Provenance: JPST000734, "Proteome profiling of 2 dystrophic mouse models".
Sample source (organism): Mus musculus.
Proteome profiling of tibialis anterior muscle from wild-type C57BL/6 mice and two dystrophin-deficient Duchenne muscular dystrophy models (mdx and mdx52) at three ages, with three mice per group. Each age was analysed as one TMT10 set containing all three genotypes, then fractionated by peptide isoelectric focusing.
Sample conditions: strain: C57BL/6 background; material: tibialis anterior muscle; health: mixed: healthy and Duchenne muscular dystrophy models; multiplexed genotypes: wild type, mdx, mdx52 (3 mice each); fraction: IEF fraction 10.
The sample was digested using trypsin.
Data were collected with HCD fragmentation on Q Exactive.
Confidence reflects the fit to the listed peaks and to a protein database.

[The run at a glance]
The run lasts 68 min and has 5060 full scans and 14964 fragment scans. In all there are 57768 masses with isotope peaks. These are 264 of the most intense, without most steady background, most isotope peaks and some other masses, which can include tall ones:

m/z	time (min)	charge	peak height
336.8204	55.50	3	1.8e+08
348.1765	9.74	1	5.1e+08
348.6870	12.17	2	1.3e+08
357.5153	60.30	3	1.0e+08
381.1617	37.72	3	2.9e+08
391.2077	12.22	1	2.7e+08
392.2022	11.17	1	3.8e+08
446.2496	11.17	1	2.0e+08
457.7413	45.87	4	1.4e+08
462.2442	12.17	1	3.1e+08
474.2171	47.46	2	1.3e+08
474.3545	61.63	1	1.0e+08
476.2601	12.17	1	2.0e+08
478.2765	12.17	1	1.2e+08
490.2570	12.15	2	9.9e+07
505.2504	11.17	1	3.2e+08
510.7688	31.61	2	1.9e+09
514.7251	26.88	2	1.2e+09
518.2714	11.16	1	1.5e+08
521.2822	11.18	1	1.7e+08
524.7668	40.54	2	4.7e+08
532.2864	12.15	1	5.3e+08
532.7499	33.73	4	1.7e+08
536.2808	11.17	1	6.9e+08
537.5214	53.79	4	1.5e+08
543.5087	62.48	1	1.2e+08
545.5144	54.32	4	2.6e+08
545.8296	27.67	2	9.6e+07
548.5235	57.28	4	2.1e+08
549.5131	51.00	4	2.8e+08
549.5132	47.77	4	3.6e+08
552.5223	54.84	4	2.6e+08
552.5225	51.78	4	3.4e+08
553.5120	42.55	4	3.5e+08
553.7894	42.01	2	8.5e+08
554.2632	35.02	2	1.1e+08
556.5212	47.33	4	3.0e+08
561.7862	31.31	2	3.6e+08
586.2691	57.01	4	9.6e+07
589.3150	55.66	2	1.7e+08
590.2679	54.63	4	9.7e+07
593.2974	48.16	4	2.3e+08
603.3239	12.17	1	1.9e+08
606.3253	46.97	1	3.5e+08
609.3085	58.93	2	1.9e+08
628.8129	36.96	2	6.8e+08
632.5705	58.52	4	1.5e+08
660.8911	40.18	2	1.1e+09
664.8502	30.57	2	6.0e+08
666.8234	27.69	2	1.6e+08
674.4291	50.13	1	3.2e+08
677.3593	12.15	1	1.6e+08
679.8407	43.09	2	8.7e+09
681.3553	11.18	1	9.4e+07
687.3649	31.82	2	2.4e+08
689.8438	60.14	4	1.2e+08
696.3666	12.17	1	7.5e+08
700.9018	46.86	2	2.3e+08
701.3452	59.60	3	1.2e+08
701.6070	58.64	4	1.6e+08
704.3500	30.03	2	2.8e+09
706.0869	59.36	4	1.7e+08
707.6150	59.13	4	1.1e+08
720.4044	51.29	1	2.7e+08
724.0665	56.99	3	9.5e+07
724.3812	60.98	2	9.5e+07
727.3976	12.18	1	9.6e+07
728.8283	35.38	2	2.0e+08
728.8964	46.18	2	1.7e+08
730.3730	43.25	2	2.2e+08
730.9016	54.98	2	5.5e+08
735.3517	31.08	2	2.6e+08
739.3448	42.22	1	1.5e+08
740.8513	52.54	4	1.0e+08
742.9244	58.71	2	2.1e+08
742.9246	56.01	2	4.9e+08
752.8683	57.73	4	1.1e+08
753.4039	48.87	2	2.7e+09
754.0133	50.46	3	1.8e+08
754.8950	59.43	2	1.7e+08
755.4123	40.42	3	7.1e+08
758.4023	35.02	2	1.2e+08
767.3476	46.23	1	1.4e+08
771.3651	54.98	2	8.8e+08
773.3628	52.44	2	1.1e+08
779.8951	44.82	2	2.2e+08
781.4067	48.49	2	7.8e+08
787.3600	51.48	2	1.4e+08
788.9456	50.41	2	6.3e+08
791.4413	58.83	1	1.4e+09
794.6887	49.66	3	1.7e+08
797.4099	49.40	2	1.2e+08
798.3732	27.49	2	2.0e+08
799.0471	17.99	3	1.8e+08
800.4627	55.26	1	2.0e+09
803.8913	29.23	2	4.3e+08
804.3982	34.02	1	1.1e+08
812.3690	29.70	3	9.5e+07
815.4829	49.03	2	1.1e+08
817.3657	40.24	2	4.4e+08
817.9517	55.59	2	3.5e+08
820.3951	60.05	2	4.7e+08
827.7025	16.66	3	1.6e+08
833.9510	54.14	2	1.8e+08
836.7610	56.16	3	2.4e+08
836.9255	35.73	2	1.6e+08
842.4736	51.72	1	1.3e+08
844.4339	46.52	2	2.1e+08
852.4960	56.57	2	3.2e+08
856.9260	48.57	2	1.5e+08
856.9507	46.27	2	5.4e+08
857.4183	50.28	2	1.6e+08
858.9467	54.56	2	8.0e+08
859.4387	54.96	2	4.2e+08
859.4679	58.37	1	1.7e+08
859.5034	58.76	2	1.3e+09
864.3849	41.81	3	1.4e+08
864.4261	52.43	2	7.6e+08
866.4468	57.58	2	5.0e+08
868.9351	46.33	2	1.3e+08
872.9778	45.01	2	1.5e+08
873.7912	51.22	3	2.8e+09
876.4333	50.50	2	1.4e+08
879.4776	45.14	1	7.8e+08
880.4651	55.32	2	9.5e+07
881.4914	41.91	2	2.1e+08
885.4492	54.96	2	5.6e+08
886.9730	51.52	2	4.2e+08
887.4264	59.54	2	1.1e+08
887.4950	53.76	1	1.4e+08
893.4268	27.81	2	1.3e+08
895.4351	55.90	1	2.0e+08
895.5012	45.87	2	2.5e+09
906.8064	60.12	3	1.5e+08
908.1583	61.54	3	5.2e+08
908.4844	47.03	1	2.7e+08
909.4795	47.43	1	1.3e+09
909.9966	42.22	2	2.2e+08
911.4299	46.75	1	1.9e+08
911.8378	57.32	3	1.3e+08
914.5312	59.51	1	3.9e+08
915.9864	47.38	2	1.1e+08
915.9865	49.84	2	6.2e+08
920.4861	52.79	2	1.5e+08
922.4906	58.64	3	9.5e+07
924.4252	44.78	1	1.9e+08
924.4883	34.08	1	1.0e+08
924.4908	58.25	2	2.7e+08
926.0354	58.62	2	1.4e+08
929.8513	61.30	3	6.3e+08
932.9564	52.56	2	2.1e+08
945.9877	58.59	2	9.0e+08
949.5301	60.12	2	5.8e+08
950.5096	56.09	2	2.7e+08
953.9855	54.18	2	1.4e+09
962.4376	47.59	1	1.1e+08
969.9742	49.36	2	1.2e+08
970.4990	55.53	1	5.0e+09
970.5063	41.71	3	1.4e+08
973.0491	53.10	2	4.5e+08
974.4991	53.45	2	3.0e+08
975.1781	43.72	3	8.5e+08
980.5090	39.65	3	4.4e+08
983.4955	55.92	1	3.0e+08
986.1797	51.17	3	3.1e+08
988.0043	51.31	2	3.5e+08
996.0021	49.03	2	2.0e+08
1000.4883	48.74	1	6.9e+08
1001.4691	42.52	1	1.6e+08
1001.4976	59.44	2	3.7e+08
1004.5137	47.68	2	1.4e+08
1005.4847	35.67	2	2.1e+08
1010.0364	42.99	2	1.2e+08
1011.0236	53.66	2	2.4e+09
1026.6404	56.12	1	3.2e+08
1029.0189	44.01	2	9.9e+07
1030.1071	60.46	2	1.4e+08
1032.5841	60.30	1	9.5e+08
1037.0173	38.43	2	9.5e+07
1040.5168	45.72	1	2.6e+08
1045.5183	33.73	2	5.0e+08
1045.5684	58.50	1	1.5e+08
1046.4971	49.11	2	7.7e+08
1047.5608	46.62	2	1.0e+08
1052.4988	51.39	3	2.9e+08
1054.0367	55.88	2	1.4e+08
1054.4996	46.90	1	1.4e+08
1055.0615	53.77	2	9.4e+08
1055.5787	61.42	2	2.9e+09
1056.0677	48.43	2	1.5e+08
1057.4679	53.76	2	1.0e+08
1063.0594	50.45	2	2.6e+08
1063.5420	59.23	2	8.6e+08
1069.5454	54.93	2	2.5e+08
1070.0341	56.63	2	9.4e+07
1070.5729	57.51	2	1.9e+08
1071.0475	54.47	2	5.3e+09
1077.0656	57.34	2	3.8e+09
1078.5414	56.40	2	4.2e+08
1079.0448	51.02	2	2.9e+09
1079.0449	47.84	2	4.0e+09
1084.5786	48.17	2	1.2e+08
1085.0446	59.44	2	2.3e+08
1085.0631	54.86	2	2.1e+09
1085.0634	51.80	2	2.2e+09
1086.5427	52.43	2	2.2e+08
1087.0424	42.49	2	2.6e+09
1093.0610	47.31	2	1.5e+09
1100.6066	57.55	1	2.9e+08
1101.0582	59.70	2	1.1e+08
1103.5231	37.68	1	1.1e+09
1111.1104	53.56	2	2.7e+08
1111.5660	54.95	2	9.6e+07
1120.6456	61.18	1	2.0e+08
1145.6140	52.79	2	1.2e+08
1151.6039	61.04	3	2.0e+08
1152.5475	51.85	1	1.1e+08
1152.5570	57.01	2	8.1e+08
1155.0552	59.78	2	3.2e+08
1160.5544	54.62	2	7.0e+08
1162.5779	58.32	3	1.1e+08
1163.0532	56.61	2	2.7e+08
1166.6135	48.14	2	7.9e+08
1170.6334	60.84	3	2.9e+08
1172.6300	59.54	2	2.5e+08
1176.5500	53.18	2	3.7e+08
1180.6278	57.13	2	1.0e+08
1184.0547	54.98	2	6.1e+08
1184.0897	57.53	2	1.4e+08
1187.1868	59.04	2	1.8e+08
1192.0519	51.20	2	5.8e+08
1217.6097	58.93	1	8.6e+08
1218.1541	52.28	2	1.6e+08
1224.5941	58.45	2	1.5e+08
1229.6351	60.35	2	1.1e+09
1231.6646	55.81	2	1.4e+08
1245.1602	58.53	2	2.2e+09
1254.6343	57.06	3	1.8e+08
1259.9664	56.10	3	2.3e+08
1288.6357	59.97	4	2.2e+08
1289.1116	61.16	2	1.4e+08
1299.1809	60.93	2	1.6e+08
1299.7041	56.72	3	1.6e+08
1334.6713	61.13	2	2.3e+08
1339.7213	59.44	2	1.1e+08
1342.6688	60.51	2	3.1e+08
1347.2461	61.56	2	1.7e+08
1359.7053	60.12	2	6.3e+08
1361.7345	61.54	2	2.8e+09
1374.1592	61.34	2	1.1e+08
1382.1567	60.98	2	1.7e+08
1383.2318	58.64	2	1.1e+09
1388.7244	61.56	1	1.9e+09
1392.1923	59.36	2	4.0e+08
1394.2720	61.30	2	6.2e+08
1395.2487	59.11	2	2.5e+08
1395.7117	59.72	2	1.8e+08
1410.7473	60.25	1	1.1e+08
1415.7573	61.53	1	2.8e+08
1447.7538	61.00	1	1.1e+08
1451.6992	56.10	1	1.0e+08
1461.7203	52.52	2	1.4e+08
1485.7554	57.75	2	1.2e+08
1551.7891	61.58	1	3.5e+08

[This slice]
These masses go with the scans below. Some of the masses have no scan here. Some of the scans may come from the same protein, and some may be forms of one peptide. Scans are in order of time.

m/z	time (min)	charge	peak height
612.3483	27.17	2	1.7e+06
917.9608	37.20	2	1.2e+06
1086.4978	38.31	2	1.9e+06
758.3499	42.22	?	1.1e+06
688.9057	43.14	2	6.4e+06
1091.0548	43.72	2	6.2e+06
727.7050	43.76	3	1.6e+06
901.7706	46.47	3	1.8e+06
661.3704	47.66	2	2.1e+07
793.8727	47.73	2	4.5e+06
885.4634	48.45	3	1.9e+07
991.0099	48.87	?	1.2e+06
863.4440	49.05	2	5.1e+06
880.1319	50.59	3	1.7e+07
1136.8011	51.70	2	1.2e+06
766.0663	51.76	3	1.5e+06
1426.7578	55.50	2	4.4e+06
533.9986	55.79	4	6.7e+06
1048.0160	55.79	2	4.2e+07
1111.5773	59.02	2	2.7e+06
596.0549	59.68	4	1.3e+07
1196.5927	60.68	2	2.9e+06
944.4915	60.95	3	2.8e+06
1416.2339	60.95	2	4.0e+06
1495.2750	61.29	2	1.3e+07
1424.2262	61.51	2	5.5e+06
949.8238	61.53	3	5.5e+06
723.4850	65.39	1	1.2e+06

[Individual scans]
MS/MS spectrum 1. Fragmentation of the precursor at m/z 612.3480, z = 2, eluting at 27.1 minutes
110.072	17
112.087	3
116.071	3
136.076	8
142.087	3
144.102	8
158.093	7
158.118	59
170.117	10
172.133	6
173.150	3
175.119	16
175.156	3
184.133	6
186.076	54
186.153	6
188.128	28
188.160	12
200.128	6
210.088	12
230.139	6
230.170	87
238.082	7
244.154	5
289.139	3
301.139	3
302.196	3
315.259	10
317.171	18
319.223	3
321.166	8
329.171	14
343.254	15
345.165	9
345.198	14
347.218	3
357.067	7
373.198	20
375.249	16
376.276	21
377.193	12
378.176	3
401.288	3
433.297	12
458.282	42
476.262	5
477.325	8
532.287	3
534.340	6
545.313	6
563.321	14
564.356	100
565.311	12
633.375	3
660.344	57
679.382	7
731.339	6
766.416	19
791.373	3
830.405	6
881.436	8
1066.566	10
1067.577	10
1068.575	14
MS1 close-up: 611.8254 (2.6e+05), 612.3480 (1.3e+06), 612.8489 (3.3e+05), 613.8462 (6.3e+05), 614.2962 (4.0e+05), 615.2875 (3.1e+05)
Fragment matches: 564.356 = y3, 230.170 = tag ion, 660.344 = b4, 458.282 = b2, 376.276 = y1, 766.416 = y5, 343.254 = b1, 315.259 = a1, 881.436 = y6, 477.325 = y2, 679.382 = y4, 830.405 = b6-H2O, 545.313 = b3
Rank 1: [+229.1629]-LDSN[+0.9840]STK[+229.1629]
P(correct): 0.99
Protein: Cardiomyopathy-associated protein 5 (Cmya5, Q70KF4)

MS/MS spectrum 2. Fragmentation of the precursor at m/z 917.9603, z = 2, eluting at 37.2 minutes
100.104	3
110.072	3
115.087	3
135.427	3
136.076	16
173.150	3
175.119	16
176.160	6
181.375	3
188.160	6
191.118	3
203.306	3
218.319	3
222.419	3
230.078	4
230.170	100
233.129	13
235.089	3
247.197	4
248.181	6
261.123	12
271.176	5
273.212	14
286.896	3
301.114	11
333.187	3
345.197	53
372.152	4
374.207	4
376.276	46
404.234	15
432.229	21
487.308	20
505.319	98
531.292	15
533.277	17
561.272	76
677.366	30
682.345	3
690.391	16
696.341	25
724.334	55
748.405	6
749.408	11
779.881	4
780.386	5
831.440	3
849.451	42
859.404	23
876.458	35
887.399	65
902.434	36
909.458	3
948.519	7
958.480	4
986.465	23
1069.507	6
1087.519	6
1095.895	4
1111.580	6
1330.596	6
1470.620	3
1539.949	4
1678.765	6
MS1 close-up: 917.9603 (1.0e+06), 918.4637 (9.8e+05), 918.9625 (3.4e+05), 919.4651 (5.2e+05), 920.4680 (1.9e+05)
Fragment matches: 230.170 = tag ion, 505.319 = y2, 561.272 = b3, 887.399 = b5, 724.334 = b4, 345.197 = b1, 376.276 = y1, 849.451 = y6, 677.366 = y4, 696.341 = a4, 859.404 = a5, 986.465 = b6, 432.229 = b2, 487.308 = y2-H2O, 533.277 = a3, 136.076 = imm. Y, 404.234 = a2, 948.519 = y7, 748.405 = y5, 1111.580 = y8, 1330.596 = b10, 1069.507 = b7-H2O, 1087.519 = b7, 831.440 = y6-H2O
Rank 1: [+229.1629]-DSEYYVTAGDEK[+229.1629]
P(correct): 0.99
Protein: Myosin-binding protein C, slow-type (Mybpc1, Q6P6L5)

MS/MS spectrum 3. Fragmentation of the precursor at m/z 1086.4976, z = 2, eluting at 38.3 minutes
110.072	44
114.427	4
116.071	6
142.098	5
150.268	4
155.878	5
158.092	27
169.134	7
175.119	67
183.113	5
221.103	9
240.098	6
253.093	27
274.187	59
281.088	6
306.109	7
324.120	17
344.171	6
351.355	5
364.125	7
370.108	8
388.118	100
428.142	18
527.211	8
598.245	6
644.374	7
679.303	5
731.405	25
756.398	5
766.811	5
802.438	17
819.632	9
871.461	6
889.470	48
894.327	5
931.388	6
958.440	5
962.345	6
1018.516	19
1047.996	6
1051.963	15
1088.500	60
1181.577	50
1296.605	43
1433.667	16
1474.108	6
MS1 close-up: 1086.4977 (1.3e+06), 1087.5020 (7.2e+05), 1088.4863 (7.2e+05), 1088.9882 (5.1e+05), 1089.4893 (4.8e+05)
Fragment matches: none made
Rank 1: no peptide assigned

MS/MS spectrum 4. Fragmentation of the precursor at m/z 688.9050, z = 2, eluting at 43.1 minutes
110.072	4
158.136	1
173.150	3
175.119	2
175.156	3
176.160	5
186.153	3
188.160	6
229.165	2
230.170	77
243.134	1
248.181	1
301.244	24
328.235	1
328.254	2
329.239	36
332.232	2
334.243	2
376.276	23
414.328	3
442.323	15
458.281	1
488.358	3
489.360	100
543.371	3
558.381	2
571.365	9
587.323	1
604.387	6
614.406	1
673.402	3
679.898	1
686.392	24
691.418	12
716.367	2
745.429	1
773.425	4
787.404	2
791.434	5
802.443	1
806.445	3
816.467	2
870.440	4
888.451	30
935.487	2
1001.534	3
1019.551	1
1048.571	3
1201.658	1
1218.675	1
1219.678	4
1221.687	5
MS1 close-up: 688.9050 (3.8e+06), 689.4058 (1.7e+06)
Fragment matches: 489.360 = y2, 230.170 = tag ion, 329.239 = b1, 888.451 = b6, 686.392 = b4, 301.244 = a1, 376.276 = y1, 442.323 = b2, 691.418 = y4, 571.365 = b3, 604.387 = y3, 773.425 = b5, 870.440 = b6-H2O, 1048.571 = y7, 1001.534 = b7, 414.328 = a2, 806.445 = y5, 543.371 = a3, 673.402 = y4-H2O, 935.487 = y6, 243.134 = LE internal, 745.429 = a5, 679.898 = parent-H2O²⁺
Rank 1: [+229.1629]-VLEDSDLK[+229.1629]
P(correct): 0.99
Protein: Endoplasmic reticulum chaperone BiP (Hspa5, P20029)

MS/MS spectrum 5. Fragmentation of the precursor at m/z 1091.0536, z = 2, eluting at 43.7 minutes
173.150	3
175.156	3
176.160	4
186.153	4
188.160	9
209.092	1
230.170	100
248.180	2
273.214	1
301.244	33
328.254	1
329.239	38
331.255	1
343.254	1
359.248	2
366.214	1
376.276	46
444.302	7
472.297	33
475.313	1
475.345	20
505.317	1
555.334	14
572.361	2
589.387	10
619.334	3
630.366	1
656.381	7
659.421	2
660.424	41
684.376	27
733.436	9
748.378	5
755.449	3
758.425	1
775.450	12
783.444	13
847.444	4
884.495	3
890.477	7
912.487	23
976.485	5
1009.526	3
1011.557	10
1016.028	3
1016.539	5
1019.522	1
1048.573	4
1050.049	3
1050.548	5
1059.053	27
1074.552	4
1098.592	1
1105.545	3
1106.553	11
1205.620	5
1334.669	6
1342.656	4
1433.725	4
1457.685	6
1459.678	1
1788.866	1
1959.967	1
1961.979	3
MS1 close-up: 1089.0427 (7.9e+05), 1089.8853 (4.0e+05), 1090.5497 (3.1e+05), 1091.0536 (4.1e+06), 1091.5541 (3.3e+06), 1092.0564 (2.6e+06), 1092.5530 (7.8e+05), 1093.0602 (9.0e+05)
Fragment matches: 230.170 = tag ion, 376.276 = y1, 660.424 = y4, 329.239 = b1, 472.297 = b2, 301.244 = a1, 1059.053 = parent-CH4SO²⁺, 684.376 = b4-CH4SO, 912.487 = b6-CH4SO, 475.345 = y2, 555.334 = b3-CH4SO, 783.444 = b5-CH4SO, 775.450 = y5, 1106.553 = y8, 1011.557 = b7-CH4SO, 589.387 = y3, 890.477 = y6, 444.302 = a2, 1457.685 = b11-CH4SO, 1334.669 = y10, 748.378 = b4, 976.485 = b6, 1205.620 = y9, 1342.656 = b10-CH4SO, 1433.725 = y11, 847.444 = b5, 619.334 = b3, 572.361 = y3-NH3, 359.248 = y1-NH3, 1788.866 = y14-CH4SO, 758.425 = y5-NH3, 1098.592 = b8-CH4SO, 1019.522 = y7
Rank 1: [+229.1629]-VE[+14.0157]M[+15.9949]EVEVSEDDANVK[+229.1629]
P(correct): 0.90
Protein: Myosin-binding protein C, slow-type (Mybpc1, Q6P6L5)

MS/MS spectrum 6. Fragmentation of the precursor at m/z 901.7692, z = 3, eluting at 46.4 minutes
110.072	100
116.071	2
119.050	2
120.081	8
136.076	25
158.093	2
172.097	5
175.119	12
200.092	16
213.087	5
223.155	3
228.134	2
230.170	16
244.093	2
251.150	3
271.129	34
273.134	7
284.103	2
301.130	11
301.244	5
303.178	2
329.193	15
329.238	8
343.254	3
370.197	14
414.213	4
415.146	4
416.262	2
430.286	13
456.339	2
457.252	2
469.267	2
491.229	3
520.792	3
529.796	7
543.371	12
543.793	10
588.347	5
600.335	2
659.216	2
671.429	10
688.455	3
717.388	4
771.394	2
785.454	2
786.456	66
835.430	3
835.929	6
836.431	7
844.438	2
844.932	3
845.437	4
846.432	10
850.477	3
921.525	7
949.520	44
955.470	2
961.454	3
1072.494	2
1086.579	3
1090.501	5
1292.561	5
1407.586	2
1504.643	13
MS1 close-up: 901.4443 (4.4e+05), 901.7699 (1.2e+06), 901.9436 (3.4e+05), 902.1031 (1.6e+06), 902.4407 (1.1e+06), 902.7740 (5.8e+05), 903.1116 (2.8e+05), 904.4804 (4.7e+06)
Fragment matches: 110.072 = imm. H, 786.456 = b5, 949.520 = b6, 136.076 = imm. Y, 230.170 = tag ion, 430.286 = b2, 1504.643 = y13, 543.371 = b3, 175.119 = y1, 301.130 = YH internal, 846.432 = y7, 671.429 = b4, 543.793 = b7²⁺, 329.238 = b1, 921.525 = a6, 273.134 = YH-CO internal, 1090.501 = y9, 213.087 = PD internal, 1292.561 = y11, 301.244 = a1, 588.347 = y5, 414.213 = YHL internal, 717.388 = y6, 415.146 = PDSD internal, 961.454 = y8, 223.155 = HL-CO internal, 1086.579 = b7, 251.150 = HL internal, 659.216 = PDSDED internal, 303.178 = y2, 158.093 = y1-NH3, 416.262 = y3, 244.093 = QD internal, 600.335 = b8²⁺, 1072.494 = y9-H2O, 1407.586 = y12
Rank 1: [+229.1629]-VTLQDYHLPDSDEDEETAIQR
P(correct): 0.99
Protein: Abscission/NoCut checkpoint regulator (Zfyve19, Q9DAZ9)

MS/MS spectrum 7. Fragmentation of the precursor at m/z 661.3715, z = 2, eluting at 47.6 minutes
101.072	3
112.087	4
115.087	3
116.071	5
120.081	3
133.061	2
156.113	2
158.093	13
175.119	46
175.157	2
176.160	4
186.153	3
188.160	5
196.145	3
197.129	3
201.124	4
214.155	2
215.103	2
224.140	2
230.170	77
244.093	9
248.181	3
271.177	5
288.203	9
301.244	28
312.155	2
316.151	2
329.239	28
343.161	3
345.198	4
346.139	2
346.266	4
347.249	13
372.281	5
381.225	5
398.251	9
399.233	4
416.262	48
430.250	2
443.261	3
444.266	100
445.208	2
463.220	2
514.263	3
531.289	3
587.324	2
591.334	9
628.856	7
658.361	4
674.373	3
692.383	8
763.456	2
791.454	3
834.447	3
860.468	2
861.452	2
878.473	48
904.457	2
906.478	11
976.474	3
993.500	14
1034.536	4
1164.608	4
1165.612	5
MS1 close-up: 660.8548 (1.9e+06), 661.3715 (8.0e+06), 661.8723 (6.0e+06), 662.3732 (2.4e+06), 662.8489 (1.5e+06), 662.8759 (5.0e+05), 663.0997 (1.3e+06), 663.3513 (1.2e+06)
Fragment matches: 444.266 = b2, 230.170 = tag ion, 878.473 = y7, 416.262 = y3, 175.119 = y1, 301.244 = a1, 329.239 = b1, 993.500 = y8, 158.093 = y1-NH3, 906.478 = b6, 288.203 = y2, 398.251 = y3-H2O, 591.334 = b3, 244.093 = DQ internal, 692.383 = b4, 271.177 = y2-NH3, 399.233 = y3-NH3, 1034.536 = b7, 201.124 = TV internal, 112.087 = imm. R-NH3, 674.373 = b4-H2O, 120.081 = imm. F, 101.072 = imm. Q, 976.474 = y8-NH3, 531.289 = y4, 791.454 = b5, 343.161 = VDQ internal, 514.263 = y4-NH3, 860.468 = y7-H2O, 861.452 = y7-NH3, 763.456 = a5, 215.103 = VD internal, 316.151 = TVD internal, 463.220 = N[+0.9840]FTV internal
Rank 1: [+229.1629]-VN[+0.9840]FTVDQIR
P(correct): 0.99
Protein: Elongation factor 2 (Eef2, P58252)

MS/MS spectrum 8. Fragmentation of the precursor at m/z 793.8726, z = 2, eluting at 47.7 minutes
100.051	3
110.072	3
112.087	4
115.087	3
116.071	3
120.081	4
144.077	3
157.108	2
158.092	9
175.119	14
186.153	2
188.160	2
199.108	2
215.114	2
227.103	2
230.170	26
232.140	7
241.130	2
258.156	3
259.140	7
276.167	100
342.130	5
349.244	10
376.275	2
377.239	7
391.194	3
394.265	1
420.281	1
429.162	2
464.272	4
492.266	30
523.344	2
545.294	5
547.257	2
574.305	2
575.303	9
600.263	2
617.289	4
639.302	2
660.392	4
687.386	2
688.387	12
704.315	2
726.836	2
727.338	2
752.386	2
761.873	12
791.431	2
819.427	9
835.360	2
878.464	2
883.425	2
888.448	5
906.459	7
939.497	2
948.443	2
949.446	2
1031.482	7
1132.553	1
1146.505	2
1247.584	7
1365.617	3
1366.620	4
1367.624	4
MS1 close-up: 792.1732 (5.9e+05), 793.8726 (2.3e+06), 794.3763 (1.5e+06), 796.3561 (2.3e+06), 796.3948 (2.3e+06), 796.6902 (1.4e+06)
Fragment matches: 276.167 = y2, 492.266 = b2, 230.170 = tag ion, 175.119 = y1, 688.387 = b4-CH4SO, 761.873 = parent-CH4SO²⁺, 349.244 = a1, 575.303 = b3-CH4SO, 819.427 = b5-CH4SO, 158.092 = y1-NH3, 1247.584 = b9-CH4SO, 906.459 = b6-CH4SO, 1031.482 = y9-CH4SO, 377.239 = b1, 259.140 = y2-NH3, 342.130 = PED internal, 617.289 = y5, 464.272 = a2, 112.087 = imm. R-NH3, 120.081 = imm. F, 258.156 = y2-H2O, 391.194 = y3, 199.108 = PE-CO internal, 157.108 = y1-H2O, 639.302 = b3, 600.263 = y5-NH3, 1146.505 = y10-CH4SO, 835.360 = y7, 704.315 = y6, 227.103 = PE internal, 949.446 = y8 13C, 429.162 = SPED internal, 948.443 = y8, 752.386 = b4, 883.425 = b5, 1132.553 = b8-CH4SO
Rank 1: [+229.1629]-FDM[+15.9949]LMSPEDTR
P(correct): 0.99
Protein: Leucine-rich repeat-containing protein 20 (Lrrc20, Q8CI70)

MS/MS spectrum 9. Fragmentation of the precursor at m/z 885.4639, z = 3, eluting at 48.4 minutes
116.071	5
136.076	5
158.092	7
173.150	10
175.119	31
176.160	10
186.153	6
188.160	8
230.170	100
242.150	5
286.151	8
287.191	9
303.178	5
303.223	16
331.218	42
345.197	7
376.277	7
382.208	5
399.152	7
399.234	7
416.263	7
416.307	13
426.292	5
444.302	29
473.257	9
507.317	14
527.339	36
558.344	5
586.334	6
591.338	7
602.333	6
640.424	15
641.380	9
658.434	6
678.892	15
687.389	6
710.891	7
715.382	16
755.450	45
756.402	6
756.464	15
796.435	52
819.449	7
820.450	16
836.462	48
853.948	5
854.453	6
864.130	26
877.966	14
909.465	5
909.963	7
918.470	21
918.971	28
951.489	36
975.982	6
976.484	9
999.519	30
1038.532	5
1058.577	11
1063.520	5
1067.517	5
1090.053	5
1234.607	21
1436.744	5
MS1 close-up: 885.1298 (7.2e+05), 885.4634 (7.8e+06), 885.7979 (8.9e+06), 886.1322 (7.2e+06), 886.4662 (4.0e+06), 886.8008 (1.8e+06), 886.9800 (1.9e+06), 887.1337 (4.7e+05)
Fragment matches: 230.170 = tag ion, 796.435 = y12²⁺, 836.462 = y7, 755.450 = b5-CH4SO, 331.218 = b1, 527.339 = b3-CH4SO, 951.489 = y8, 175.119 = y1, 999.519 = b7-CH4SO, 444.302 = b2, 918.971 = y14²⁺ 13C, 864.130 = parent-CH4SO³⁺, 1234.607 = y11, 918.470 = y14²⁺, 303.223 = a1, 640.424 = b4-CH4SO, 416.307 = a2, 976.484 = y15²⁺ 13C, 641.380 = DK[+229.1629]PA internal, 286.151 = y2-NH3, 399.234 = y3-NH3, 416.263 = y3, 909.963 = b12²⁺, 158.092 = y1-NH3, 819.449 = b5, 399.152 = PADD internal, 591.338 = b3, 710.891 = b8²⁺, 975.982 = y15²⁺, 602.333 = EDK[+229.1629] internal, 854.453 = y13²⁺ 13C, 136.076 = imm. Y, 426.292 = b2-H2O, 242.150 = LQ internal, 1063.520 = b7, 853.948 = y13²⁺, 909.465 = y14-H2O²⁺, 303.178 = y2
Rank 1: [+229.1629]-TLM[+15.9949]LN[+0.9840]EDK[+229.1629]PADDYSAVLQR
P(correct): 0.99
Protein: Sarcalumenin (Srl, Q7TQ48)

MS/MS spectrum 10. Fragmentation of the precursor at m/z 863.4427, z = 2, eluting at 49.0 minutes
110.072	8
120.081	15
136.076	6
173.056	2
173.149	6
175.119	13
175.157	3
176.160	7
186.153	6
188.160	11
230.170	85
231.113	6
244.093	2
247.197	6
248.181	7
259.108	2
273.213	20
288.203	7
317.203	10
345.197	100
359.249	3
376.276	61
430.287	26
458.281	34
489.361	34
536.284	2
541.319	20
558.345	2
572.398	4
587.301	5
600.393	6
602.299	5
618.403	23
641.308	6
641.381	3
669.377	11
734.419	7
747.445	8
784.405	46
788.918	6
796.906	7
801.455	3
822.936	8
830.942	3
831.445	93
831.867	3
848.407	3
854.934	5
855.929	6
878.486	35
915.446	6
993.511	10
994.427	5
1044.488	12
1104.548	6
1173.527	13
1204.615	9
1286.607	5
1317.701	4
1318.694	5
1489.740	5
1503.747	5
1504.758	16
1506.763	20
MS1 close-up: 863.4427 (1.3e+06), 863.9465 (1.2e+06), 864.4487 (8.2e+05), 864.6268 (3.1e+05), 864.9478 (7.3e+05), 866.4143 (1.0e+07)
Fragment matches: 345.197 = b1, 831.445 = parent-CH4SO²⁺, 230.170 = tag ion, 376.276 = y1, 784.405 = b5-CH4SO, 878.486 = y5, 458.281 = b2, 489.361 = y2, 430.287 = a2, 618.403 = y3, 541.319 = b3-CH4SO, 1173.527 = b8-CH4SO, 1044.488 = b7-CH4SO, 669.377 = b4-CH4SO, 993.511 = y6, 317.203 = a1, 1204.615 = y8-CH4SO, 747.445 = y4, 600.393 = y3-H2O, 1104.548 = y7-NH3, 915.446 = b6-CH4SO, 587.301 = b3-H2O, 1286.607 = b9-CH4SO, 1318.694 = y9-CH4SO 13C, 854.934 = parent-NH3²⁺, 1317.701 = y9-CH4SO, 359.249 = y1-NH3, 848.407 = b5
Rank 1: [+229.1629]-DLM[+15.9949]QDMEELK[+229.1629]
P(correct): 0.99
Protein: CAP-Gly domain-containing linker protein 1 (Clip1, Q922J3)

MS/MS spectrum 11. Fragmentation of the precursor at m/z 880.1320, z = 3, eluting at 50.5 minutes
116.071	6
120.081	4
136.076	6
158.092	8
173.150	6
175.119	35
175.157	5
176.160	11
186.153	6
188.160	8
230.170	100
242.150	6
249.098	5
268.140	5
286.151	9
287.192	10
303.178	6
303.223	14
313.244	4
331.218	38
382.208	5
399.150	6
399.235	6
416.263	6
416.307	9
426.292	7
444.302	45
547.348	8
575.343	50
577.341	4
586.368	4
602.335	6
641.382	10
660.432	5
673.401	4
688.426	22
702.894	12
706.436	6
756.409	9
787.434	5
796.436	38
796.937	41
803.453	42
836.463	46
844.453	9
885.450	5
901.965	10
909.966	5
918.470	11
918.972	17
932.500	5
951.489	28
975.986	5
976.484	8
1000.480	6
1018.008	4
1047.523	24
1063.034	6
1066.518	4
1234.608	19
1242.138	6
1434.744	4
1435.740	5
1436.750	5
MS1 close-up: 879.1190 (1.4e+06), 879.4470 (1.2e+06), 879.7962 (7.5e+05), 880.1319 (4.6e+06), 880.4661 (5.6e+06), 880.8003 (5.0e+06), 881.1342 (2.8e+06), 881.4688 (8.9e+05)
Compared with scan 9, the neutral mass is about 16.00 Da lighter. The peaks in common include that scan's y2, y3, y7, y8, y11, y12²⁺, y14²⁺ and y15²⁺. Shifted by that mass, divided by the ion's charge: that scan's b3 to 575.343, b5 to 803.453, b7 to 1047.523, b8²⁺ to 702.894, b12²⁺ to 901.965.
Fragment matches: 230.170 = tag ion, 575.343 = b3, 836.463 = y7, 444.302 = b2, 803.453 = b5, 796.937 = y12²⁺ 13C, 331.218 = b1, 796.436 = y12²⁺, 175.119 = y1, 951.489 = y8, 1047.523 = b7, 688.426 = b4, 1234.608 = y11, 918.972 = y14²⁺ 13C, 303.223 = a1, 702.894 = b8²⁺, 918.470 = y14²⁺, 641.382 = DK[+229.1629]PA internal, 901.965 = b12²⁺, 286.151 = y2-NH3, 416.307 = a2, 844.453 = b11²⁺, 547.348 = a3, 976.484 = y15²⁺ 13C, 158.092 = y1-NH3, 426.292 = b2-H2O, 399.150 = PADD internal, 399.235 = y3-NH3, 136.076 = imm. Y, 602.335 = EDK[+229.1629] internal, 416.263 = y3, 303.178 = y2, 242.150 = LQ internal, 787.434 = y12-H2O²⁺, 975.986 = y15²⁺, 660.432 = a4, 932.500 = b6, 673.401 = y6, 1066.518 = y9, 586.368 = y5, 1018.008 = b14-H2O²⁺
Rank 1: [+229.1629]-TLMLN[+0.9840]EDK[+229.1629]PADDYSAVLQR
P(correct): 0.99
Protein: Sarcalumenin (Srl, Q7TQ48)

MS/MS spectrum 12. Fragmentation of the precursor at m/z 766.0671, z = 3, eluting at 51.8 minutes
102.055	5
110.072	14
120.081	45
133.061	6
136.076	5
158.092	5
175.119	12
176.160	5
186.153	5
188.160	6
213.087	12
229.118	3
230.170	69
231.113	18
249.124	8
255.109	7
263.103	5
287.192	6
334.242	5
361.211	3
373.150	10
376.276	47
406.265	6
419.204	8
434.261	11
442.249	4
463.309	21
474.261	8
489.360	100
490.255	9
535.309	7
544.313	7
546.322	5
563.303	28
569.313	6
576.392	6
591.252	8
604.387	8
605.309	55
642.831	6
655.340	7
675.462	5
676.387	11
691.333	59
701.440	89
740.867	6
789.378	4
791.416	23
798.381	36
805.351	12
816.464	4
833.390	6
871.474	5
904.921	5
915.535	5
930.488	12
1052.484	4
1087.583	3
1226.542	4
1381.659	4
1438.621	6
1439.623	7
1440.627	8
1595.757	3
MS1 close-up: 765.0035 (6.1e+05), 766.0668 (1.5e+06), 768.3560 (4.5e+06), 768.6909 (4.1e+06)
Fragment matches: 489.360 = y2, 701.440 = y4, 230.170 = tag ion, 691.333 = b10²⁺, 605.309 = b8²⁺, 376.276 = y1, 120.081 = imm. F, 798.381 = b12²⁺, 563.303 = b3, 791.416 = b5, 930.488 = b6-NH3, 213.087 = DP internal, 676.387 = b4, 434.261 = b2, 604.387 = y3, 419.204 = DRF internal, 474.261 = b6²⁺, 535.309 = a3, 287.192 = b1, 740.867 = b11²⁺, 406.265 = a2, 915.535 = y6, 102.055 = imm. E, 263.103 = FD internal, 1381.659 = b10, 789.378 = b12-H2O²⁺, 816.464 = y5, 229.118 = LD internal, 1087.583 = y8, 1595.757 = b12
Rank 1: [+229.1629]-GFELDRFDGDVDPDLK[+229.1629]
P(correct): 0.99
Protein: E3 ubiquitin-protein ligase PDZRN3 (Pdzrn3, Q69ZS0)

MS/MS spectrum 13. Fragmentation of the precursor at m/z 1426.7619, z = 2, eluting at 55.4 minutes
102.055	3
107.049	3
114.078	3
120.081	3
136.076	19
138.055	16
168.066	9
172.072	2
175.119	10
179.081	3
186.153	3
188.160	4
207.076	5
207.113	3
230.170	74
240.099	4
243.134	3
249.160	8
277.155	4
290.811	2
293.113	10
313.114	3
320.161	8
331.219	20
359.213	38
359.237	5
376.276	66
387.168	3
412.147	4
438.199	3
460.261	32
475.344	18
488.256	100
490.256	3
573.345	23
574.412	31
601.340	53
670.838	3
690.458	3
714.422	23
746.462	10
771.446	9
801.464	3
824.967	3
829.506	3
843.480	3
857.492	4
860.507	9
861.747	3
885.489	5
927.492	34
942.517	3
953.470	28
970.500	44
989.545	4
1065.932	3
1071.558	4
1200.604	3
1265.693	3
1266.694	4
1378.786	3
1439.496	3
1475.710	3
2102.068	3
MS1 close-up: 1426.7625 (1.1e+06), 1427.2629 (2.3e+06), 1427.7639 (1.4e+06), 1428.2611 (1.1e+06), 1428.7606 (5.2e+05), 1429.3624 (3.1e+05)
Fragment matches: 488.256 = b2, 230.170 = tag ion, 376.276 = y1, 601.340 = b3, 359.213 = b1, 460.261 = a2, 574.412 = y3, 714.422 = b4, 573.345 = a3, 331.219 = a1, 136.076 = imm. Y, 475.344 = y2, 746.462 = y5, 771.446 = b5, 860.507 = y6, 249.160 = IY-CO internal, 885.489 = b6, 989.545 = y7, 1071.558 = b8, 857.492 = a6, 277.155 = IY internal, 1266.694 = y9 13C, 1265.693 = y9, 1378.786 = y10, 120.081 = imm. F, 843.480 = y6-NH3, 942.517 = b7, 102.055 = imm. E, 243.134 = EI internal, 172.072 = GN internal
Rank 1: [+229.1629]-EEIIGNGEQQFIYIENGDVVK[+229.1629]
P(correct): 0.99
Protein: Endoribonuclease LACTB2 (Lactb2, Q99KR3)

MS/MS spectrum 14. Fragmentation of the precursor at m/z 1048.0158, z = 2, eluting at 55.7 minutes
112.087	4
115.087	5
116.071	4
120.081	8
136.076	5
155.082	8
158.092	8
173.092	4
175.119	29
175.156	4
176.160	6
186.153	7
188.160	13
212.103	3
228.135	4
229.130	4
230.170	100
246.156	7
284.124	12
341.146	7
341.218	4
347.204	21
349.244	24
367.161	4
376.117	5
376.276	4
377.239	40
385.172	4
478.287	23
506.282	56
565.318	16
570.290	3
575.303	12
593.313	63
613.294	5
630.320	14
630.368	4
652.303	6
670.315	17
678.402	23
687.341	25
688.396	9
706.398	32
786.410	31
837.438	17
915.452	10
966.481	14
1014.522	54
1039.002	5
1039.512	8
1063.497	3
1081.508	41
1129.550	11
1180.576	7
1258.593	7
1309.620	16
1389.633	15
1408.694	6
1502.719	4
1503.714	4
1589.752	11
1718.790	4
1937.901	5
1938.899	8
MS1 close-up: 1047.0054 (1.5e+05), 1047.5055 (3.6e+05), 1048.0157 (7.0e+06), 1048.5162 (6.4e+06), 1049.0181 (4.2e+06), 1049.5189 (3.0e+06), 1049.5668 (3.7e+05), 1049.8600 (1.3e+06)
Fragment matches: 230.170 = tag ion, 593.313 = b3, 506.282 = b2, 1014.522 = y10, 1081.508 = b7, 377.239 = b1, 706.398 = b4, 786.410 = y8, 175.119 = y1, 687.341 = y7, 349.244 = a1, 678.402 = a4, 478.287 = a2, 347.204 = y3, 837.438 = b5, 670.315 = y7-NH3, 1309.620 = b9, 565.318 = a3, 1389.633 = y13, 966.481 = b6, 630.320 = y6, 284.124 = PGE internal, 575.303 = b3-H2O, 1129.550 = y11, 1589.752 = y15, 915.452 = y9, 155.082 = GP internal, 120.081 = imm. F, 158.092 = y1-NH3, 1039.512 = parent-H2O²⁺ 13C, 1180.576 = b8, 341.146 = GPGE internal, 246.156 = y2, 1258.593 = y12, 1408.694 = b10, 1039.002 = parent-H2O²⁺, 613.294 = y6-NH3, 376.117 = MED internal, 385.172 = PGET internal, 1718.790 = y16, 229.130 = y2-NH3, 1503.714 = y14 13C, 112.087 = imm. R-NH3, 173.092 = TA internal, 1502.719 = y14, 212.103 = GPG internal, 1063.497 = b7-H2O
Rank 1: [+229.1629]-FESIMEDVEVGPGETAR
P(correct): 0.99
Protein: Striated muscle-specific serine/threonine-protein kinase (Speg, Q62407)

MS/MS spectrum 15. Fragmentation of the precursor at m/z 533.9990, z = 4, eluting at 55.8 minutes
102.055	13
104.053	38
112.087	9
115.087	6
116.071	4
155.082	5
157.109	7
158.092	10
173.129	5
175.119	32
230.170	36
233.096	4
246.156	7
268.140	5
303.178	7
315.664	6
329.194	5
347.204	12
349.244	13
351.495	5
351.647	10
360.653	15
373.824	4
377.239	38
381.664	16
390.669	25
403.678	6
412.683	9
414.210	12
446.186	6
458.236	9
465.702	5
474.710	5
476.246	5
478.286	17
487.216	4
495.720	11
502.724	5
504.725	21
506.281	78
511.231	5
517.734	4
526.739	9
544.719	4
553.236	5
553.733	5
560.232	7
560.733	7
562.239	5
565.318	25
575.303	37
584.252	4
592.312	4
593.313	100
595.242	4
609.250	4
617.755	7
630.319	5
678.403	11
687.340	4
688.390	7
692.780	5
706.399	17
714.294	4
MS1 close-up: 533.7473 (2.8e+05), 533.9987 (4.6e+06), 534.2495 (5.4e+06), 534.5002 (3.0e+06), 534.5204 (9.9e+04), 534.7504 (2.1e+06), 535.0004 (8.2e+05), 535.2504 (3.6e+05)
Relative to scan 14, this peptide measures about 37.95 Da heavier. The peaks in common include that scan's b2, b3, b4, y1, y2, y3, y6 and y7.
Fragment matches: 593.313 = b3, 506.281 = b2, 377.239 = b1, 104.053 = imm. M, 575.303 = b3-H2O, 230.170 = tag ion, 175.119 = y1, 565.318 = a3, 478.286 = a2, 706.399 = b4, 102.055 = imm. E, 349.244 = a1, 347.204 = y3, 678.403 = a4, 158.092 = y1-NH3, 458.236 = y4-H2O, 112.087 = imm. R-NH3, 526.739 = y10²⁺, 688.390 = b4-H2O, 157.109 = y1-H2O, 246.156 = y2, 315.664 = y6²⁺, 155.082 = GP internal, 329.194 = y3-H2O, 630.319 = y6, 476.246 = y4, 517.734 = y10-H2O²⁺, 687.340 = y7, 584.252 = y11²⁺, 714.294 = y13²⁺
Rank 1: [+229.1629]-FESIMEDVEVGPGETAR plus a calcium ion in place of two protons (+37.947 Da), site not determined
P(correct): 0.90
Protein: Striated muscle-specific serine/threonine-protein kinase (Speg, Q62407)

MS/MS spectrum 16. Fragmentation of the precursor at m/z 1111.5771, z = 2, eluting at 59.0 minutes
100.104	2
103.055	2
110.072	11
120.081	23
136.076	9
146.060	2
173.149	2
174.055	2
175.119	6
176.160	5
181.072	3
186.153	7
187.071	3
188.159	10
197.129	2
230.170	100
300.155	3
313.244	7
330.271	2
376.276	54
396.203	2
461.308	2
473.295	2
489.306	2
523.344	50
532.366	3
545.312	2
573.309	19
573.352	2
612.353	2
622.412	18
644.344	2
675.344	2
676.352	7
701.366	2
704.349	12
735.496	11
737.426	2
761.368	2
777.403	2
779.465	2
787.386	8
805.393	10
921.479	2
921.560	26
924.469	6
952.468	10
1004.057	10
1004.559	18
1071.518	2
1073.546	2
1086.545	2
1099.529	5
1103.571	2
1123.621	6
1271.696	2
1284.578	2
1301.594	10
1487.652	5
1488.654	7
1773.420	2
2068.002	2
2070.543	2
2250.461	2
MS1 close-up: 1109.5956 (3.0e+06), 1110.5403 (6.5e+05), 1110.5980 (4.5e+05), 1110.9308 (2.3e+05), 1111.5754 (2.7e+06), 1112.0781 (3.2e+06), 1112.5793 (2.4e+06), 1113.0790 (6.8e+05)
Fragment matches: 230.170 = tag ion, 376.276 = y1, 523.344 = y2, 921.560 = y6, 120.081 = imm. F, 573.309 = b2, 622.412 = y3, 704.349 = b3, 735.496 = y4, 805.393 = b4, 1301.594 = b8, 952.468 = b5, 787.386 = b4-H2O, 676.352 = a3, 1488.654 = b10 13C, 924.469 = a5, 1123.621 = y8, 1099.529 = b6, 1487.652 = b10, 300.155 = GEL internal, 187.071 = GE internal, 545.312 = a2, 777.403 = a4, 1284.578 = b8-NH3
Rank 1: [+229.1629]-DK[+100.0160]MTFFSDGELVFK[+229.1629]
P(correct): 0.90
Protein: Sarcalumenin (Srl, Q7TQ48)

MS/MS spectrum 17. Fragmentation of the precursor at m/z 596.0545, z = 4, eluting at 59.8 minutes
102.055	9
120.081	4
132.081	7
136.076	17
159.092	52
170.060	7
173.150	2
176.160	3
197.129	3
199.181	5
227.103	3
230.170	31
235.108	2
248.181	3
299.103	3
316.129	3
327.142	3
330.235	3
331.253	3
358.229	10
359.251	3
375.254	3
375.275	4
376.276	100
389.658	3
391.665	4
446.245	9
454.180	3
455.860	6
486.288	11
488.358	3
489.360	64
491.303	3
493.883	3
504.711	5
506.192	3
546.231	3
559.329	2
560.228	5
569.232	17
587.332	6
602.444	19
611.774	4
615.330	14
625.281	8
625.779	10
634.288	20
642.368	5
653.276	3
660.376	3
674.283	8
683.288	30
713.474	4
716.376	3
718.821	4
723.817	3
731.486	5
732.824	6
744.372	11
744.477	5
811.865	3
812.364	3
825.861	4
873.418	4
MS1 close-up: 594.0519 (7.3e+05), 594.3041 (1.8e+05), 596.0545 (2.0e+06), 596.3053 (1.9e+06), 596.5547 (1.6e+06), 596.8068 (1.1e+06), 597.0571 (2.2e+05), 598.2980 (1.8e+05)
Fragment matches: none made
Rank 1: none found

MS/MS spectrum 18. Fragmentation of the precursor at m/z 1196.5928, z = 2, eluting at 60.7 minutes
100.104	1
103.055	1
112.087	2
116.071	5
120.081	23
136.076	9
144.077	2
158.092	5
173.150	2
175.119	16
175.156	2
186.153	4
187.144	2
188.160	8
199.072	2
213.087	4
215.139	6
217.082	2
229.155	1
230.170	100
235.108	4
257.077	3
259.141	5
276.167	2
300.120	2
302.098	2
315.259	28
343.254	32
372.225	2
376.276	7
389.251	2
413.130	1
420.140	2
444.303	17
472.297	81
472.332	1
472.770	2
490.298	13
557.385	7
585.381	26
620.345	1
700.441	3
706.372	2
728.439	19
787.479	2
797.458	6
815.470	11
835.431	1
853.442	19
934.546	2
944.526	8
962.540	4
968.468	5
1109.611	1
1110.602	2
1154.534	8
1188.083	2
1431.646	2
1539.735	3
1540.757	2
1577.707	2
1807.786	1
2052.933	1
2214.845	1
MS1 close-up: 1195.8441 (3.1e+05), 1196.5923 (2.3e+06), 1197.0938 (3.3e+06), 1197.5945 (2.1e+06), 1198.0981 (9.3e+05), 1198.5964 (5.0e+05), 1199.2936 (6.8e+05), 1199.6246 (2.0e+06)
Fragment matches: 230.170 = tag ion, 472.297 = b2, 343.254 = b1, 315.259 = a1, 585.381 = b3, 120.081 = imm. F, 853.442 = y7, 728.439 = b4, 444.303 = a2, 175.119 = y1, 490.298 = y4, 815.470 = b5, 944.526 = b6-H2O, 1154.534 = y10, 557.385 = a3, 797.458 = b5-H2O, 215.139 = TL internal, 968.468 = y8, 259.141 = y2-NH3, 158.092 = y1-NH3, 235.108 = SF internal, 962.540 = b6, 700.441 = a4, 1539.735 = b11, 199.072 = SE-H2O internal, 787.479 = a5, 1188.083 = parent-NH3²⁺, 302.098 = GED internal, 276.167 = y2, 706.372 = y6, 934.546 = a6, 112.087 = imm. R-NH3, 389.251 = y3, 1577.707 = y13, 372.225 = y3-NH3, 217.082 = SE internal, 187.144 = TL-CO internal, 1807.786 = y15, 1109.611 = b7, 835.431 = y7-H2O
Rank 1: [+229.1629]-IEIE[+14.0157]SFFEGEDFSETLTR
P(correct): 0.90
Protein: Endoplasmic reticulum chaperone BiP (Hspa5, P20029)

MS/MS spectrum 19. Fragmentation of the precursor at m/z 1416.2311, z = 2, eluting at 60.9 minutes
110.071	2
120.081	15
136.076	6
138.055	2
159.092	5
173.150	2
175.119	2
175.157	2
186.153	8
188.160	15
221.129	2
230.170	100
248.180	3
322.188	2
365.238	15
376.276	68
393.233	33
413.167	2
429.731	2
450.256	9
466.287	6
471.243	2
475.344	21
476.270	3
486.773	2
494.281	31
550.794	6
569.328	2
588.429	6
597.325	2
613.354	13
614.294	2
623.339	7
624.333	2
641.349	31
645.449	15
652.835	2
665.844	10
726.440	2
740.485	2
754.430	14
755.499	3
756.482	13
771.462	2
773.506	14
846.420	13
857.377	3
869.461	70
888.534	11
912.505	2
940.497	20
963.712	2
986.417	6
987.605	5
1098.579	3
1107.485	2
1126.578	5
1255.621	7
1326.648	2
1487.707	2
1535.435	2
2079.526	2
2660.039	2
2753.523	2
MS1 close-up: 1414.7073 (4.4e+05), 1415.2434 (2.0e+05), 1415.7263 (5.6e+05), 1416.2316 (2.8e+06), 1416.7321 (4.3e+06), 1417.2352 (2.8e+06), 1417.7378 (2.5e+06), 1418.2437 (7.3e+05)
Fragment matches: 230.170 = tag ion, 869.461 = b5, 376.276 = y1, 393.233 = b1, 494.281 = b2, 641.349 = b3, 475.344 = y2, 940.497 = b6, 120.081 = imm. F, 645.449 = y4, 365.238 = a1, 773.506 = y5, 754.430 = b4, 613.354 = a3, 756.482 = y5-NH3, 888.534 = y6, 1255.621 = b8, 623.339 = b3-H2O, 466.287 = a2, 588.429 = y3, 136.076 = imm. Y, 1126.578 = b7, 987.605 = y7, 159.092 = imm. W, 476.270 = b2-H2O, 1098.579 = a7, 726.440 = a4, 1326.648 = b9, 912.505 = a6, 471.243 = EELV internal
Rank 1: [+229.1629]-YTFLDAWEAM[+15.9949]EELVDQGLVK[+229.1629]
P(correct): 0.99
Protein: aldose reductase (Akr1b10, Q8BIV6)

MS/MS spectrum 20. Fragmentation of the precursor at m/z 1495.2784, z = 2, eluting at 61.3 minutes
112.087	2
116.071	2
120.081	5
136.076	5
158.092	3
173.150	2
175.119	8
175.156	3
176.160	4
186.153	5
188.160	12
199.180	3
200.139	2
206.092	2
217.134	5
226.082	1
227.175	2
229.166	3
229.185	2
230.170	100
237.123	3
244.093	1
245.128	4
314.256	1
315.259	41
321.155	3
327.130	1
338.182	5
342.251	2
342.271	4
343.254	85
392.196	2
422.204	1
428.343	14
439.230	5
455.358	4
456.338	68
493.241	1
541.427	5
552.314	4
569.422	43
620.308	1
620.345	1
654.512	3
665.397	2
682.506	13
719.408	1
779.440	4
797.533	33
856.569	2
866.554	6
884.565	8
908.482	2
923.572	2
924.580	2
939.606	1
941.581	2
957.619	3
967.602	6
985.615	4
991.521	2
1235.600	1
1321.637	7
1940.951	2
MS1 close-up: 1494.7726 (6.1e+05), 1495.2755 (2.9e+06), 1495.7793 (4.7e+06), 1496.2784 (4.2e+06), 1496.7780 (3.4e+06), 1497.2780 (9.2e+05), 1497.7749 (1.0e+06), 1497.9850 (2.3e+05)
Fragment matches: 230.170 = tag ion, 343.254 = b1, 456.338 = b2, 569.422 = b3, 315.259 = a1, 797.533 = b5, 428.343 = a2, 682.506 = b4, 175.119 = y1, 884.565 = b6, 1321.637 = y11-CH4SO, 866.554 = b6-H2O, 967.602 = b7-H2O, 136.076 = imm. Y, 217.134 = PF-CO internal, 541.427 = a3, 439.230 = y3, 120.081 = imm. F, 338.182 = y2, 779.440 = y6, 245.128 = PF internal, 552.314 = y4, 985.615 = b7, 158.092 = y1-NH3, 321.155 = y2-NH3, 957.619 = a7, 654.512 = a4, 199.180 = IL-CO internal, 392.196 = PFF internal, 227.175 = IL internal, 856.569 = a6, 908.482 = y7, 991.521 = y8-CH4SO, 112.087 = imm. R-NH3, 665.397 = y5, 493.241 = TPFF internal, 422.204 = y3-NH3, 226.082 = NE-H2O internal, 244.093 = NE internal, 620.308 = PFFLD internal
Rank 1: [+229.1629]-LILLDSTPFFLDSNEM[+15.9949]ENILTYR
P(correct): 0.99
Protein: Serine hydrolase-like protein (Serhl, Q9EPB5)

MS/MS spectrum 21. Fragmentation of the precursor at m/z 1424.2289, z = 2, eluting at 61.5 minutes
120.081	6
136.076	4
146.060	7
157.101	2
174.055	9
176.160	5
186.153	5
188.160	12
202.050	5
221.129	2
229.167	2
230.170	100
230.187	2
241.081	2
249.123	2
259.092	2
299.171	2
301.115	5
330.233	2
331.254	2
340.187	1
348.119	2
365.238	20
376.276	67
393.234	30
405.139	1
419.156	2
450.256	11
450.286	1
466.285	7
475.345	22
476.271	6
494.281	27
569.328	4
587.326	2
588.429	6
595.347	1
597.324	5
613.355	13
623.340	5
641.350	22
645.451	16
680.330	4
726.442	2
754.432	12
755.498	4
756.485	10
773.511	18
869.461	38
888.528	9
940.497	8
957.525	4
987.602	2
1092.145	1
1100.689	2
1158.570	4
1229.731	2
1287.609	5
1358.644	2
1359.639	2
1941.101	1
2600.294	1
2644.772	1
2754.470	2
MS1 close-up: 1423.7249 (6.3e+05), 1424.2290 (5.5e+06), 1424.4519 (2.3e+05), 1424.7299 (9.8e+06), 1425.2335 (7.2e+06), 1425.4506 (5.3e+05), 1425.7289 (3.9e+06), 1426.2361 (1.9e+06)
Compared with scan 19, this peptide measures about 16.00 Da heavier. Shared peaks include that scan's b6, y1, y2, y3, y4, y5, y6 and y7.
Fragment matches: 230.170 = tag ion, 376.276 = y1, 869.461 = b5, 393.234 = b1, 494.281 = b2, 641.350 = b3, 475.345 = y2, 365.238 = a1, 773.511 = y5, 645.451 = y4, 613.355 = a3, 754.432 = b4, 756.485 = y5-NH3, 888.528 = y6, 940.497 = b6, 466.285 = a2, 588.429 = y3, 120.081 = imm. F, 476.271 = b2-H2O, 1287.609 = b8, 623.340 = b3-H2O, 301.115 = DQG internal, 1158.570 = b7, 136.076 = imm. Y, 987.602 = y7, 419.156 = AW[+31.9898]E internal, 1359.639 = b9 13C, 1358.644 = b9, 221.129 = TF-CO internal, 249.123 = TF internal, 1229.731 = y9, 259.092 = EE internal, 726.442 = a4, 1100.689 = y8, 241.081 = EE-H2O internal, 348.119 = W[+31.9898]E internal, 299.171 = QGL internal, 405.139 = DAW[+31.9898] internal
Rank 1: [+229.1629]-YTFLDAW[+31.9898]EAMEELVDQGLVK[+229.1629]
P(correct): 0.90
Protein: aldose reductase (Akr1b10, Q8BIV6)

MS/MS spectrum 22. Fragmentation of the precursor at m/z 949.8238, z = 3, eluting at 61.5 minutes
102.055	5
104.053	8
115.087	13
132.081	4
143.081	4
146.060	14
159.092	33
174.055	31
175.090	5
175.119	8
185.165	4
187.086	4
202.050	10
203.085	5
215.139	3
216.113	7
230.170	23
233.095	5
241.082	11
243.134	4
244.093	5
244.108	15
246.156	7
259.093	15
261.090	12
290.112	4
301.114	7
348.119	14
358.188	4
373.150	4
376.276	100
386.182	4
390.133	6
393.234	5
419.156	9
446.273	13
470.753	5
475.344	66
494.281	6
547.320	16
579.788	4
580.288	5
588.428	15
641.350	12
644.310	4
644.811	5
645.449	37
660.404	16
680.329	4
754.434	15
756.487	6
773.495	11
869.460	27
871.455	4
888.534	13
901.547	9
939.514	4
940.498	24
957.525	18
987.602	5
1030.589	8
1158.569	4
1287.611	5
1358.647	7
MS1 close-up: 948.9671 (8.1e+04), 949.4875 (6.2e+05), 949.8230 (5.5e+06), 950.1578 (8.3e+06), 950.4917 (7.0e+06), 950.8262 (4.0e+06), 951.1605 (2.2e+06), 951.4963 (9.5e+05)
Same neutral mass as scan 21, at another charge and at about the same time. Shared peaks include that scan's b8, b9, y1, y2, y3, y4, y6 and y7.
Fragment matches: 376.276 = y1, 475.344 = y2, 645.449 = y4, 159.092 = imm. W, 869.460 = b5, 940.498 = b6, 230.170 = tag ion, 754.434 = b4, 259.093 = EE internal, 588.428 = y3, 348.119 = W[+31.9898]E internal, 888.534 = y6, 641.350 = b3, 261.090 = ME internal, 241.082 = EE-H2O internal, 419.156 = AW[+31.9898]E internal, 104.053 = imm. M, 1358.647 = b9, 301.114 = DQG internal, 494.281 = b2, 756.487 = y5-NH3, 390.133 = MEE internal, 1287.611 = b8, 102.055 = imm. E, 244.093 = DQ internal, 203.085 = AM internal, 393.234 = b1, 233.095 = ME-CO internal, 175.090 = AM-CO internal, 987.602 = y7, 1158.569 = b7, 243.134 = EL internal, 290.112 = AW[+31.9898] internal, 215.139 = EL-CO internal
Rank 1: [+229.1629]-YTFLDAW[+31.9898]EAMEELVDQGLVK[+229.1629]
P(correct): 0.90
Protein: aldose reductase (Akr1b10, Q8BIV6)

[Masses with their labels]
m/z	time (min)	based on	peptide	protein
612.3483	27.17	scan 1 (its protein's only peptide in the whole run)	[+229.1629]-LDSN[+0.9840]STK[+229.1629]	Cmya5 (rests on one peptide)
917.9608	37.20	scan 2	[+229.1629]-DSEYYVTAGDEK[+229.1629]	Mybpc1
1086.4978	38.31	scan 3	no label	-
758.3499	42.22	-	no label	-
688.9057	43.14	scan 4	[+229.1629]-VLEDSDLK[+229.1629]	Hspa5
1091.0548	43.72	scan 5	[+229.1629]-VE[+14.0157]M[+15.9949]EVEVSEDDANVK[+229.1629]	Mybpc1
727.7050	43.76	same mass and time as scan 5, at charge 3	[+229.1629]-VE[+14.0157]M[+15.9949]EVEVSEDDANVK[+229.1629]	Mybpc1
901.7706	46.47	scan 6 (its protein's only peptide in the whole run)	[+229.1629]-VTLQDYHLPDSDEDEETAIQR	Zfyve19 (rests on one peptide)
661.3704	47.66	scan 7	[+229.1629]-VN[+0.9840]FTVDQIR	Eef2
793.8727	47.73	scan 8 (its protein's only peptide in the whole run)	[+229.1629]-FDM[+15.9949]LMSPEDTR	Lrrc20 (rests on one peptide)
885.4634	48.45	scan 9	[+229.1629]-TLM[+15.9949]LN[+0.9840]EDK[+229.1629]PADDYSAVLQR	Srl
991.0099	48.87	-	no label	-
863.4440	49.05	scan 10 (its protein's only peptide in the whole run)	[+229.1629]-DLM[+15.9949]QDMEELK[+229.1629]	Clip1 (rests on one peptide)
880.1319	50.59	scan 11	[+229.1629]-TLMLN[+0.9840]EDK[+229.1629]PADDYSAVLQR	Srl
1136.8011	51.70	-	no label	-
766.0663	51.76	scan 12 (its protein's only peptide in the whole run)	[+229.1629]-GFELDRFDGDVDPDLK[+229.1629]	Pdzrn3 (rests on one peptide)
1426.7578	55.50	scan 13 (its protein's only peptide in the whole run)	[+229.1629]-EEIIGNGEQQFIYIENGDVVK[+229.1629]	Lactb2 (rests on one peptide)
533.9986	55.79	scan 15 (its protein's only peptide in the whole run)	[+229.1629]-FESIMEDVEVGPGETAR + a calcium ion in place of two protons (+37.947 Da) (site open)	Speg (rests on one peptide)
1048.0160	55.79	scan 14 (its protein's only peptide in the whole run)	[+229.1629]-FESIMEDVEVGPGETAR	Speg (rests on one peptide)
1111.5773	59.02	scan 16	[+229.1629]-DK[+100.0160]MTFFSDGELVFK[+229.1629]	Srl
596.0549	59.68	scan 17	no label	-
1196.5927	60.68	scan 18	[+229.1629]-IEIE[+14.0157]SFFEGEDFSETLTR	Hspa5
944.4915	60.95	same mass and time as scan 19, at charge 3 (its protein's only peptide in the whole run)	[+229.1629]-YTFLDAWEAM[+15.9949]EELVDQGLVK[+229.1629]	Akr1b10 (rests on one peptide)
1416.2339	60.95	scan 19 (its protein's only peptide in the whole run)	[+229.1629]-YTFLDAWEAM[+15.9949]EELVDQGLVK[+229.1629]	Akr1b10 (rests on one peptide)
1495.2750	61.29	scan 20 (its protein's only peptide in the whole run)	[+229.1629]-LILLDSTPFFLDSNEM[+15.9949]ENILTYR	Serhl (rests on one peptide)
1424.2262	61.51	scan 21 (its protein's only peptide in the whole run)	[+229.1629]-YTFLDAW[+31.9898]EAMEELVDQGLVK[+229.1629]	Akr1b10 (rests on one peptide)
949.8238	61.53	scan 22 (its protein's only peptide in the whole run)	[+229.1629]-YTFLDAW[+31.9898]EAMEELVDQGLVK[+229.1629]	Akr1b10 (rests on one peptide)
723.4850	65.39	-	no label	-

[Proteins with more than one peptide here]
- Scans 2 and 5: 2 peptides of Myosin-binding protein C, slow-type (Mybpc1, Q6P6L5). These scans cover residues 320-331 and 360-374 of its 1124 residues.
- Scans 4 and 18: 2 peptides of Endoplasmic reticulum chaperone BiP (Hspa5, P20029). These scans cover residues 308-325 and 346-353 of its 655 residues.
- Scans 9, 11 and 16: 2 peptides of Sarcalumenin (Srl, Q7TQ48). These scans cover residues 40-58 and 355-368 of its 472 residues.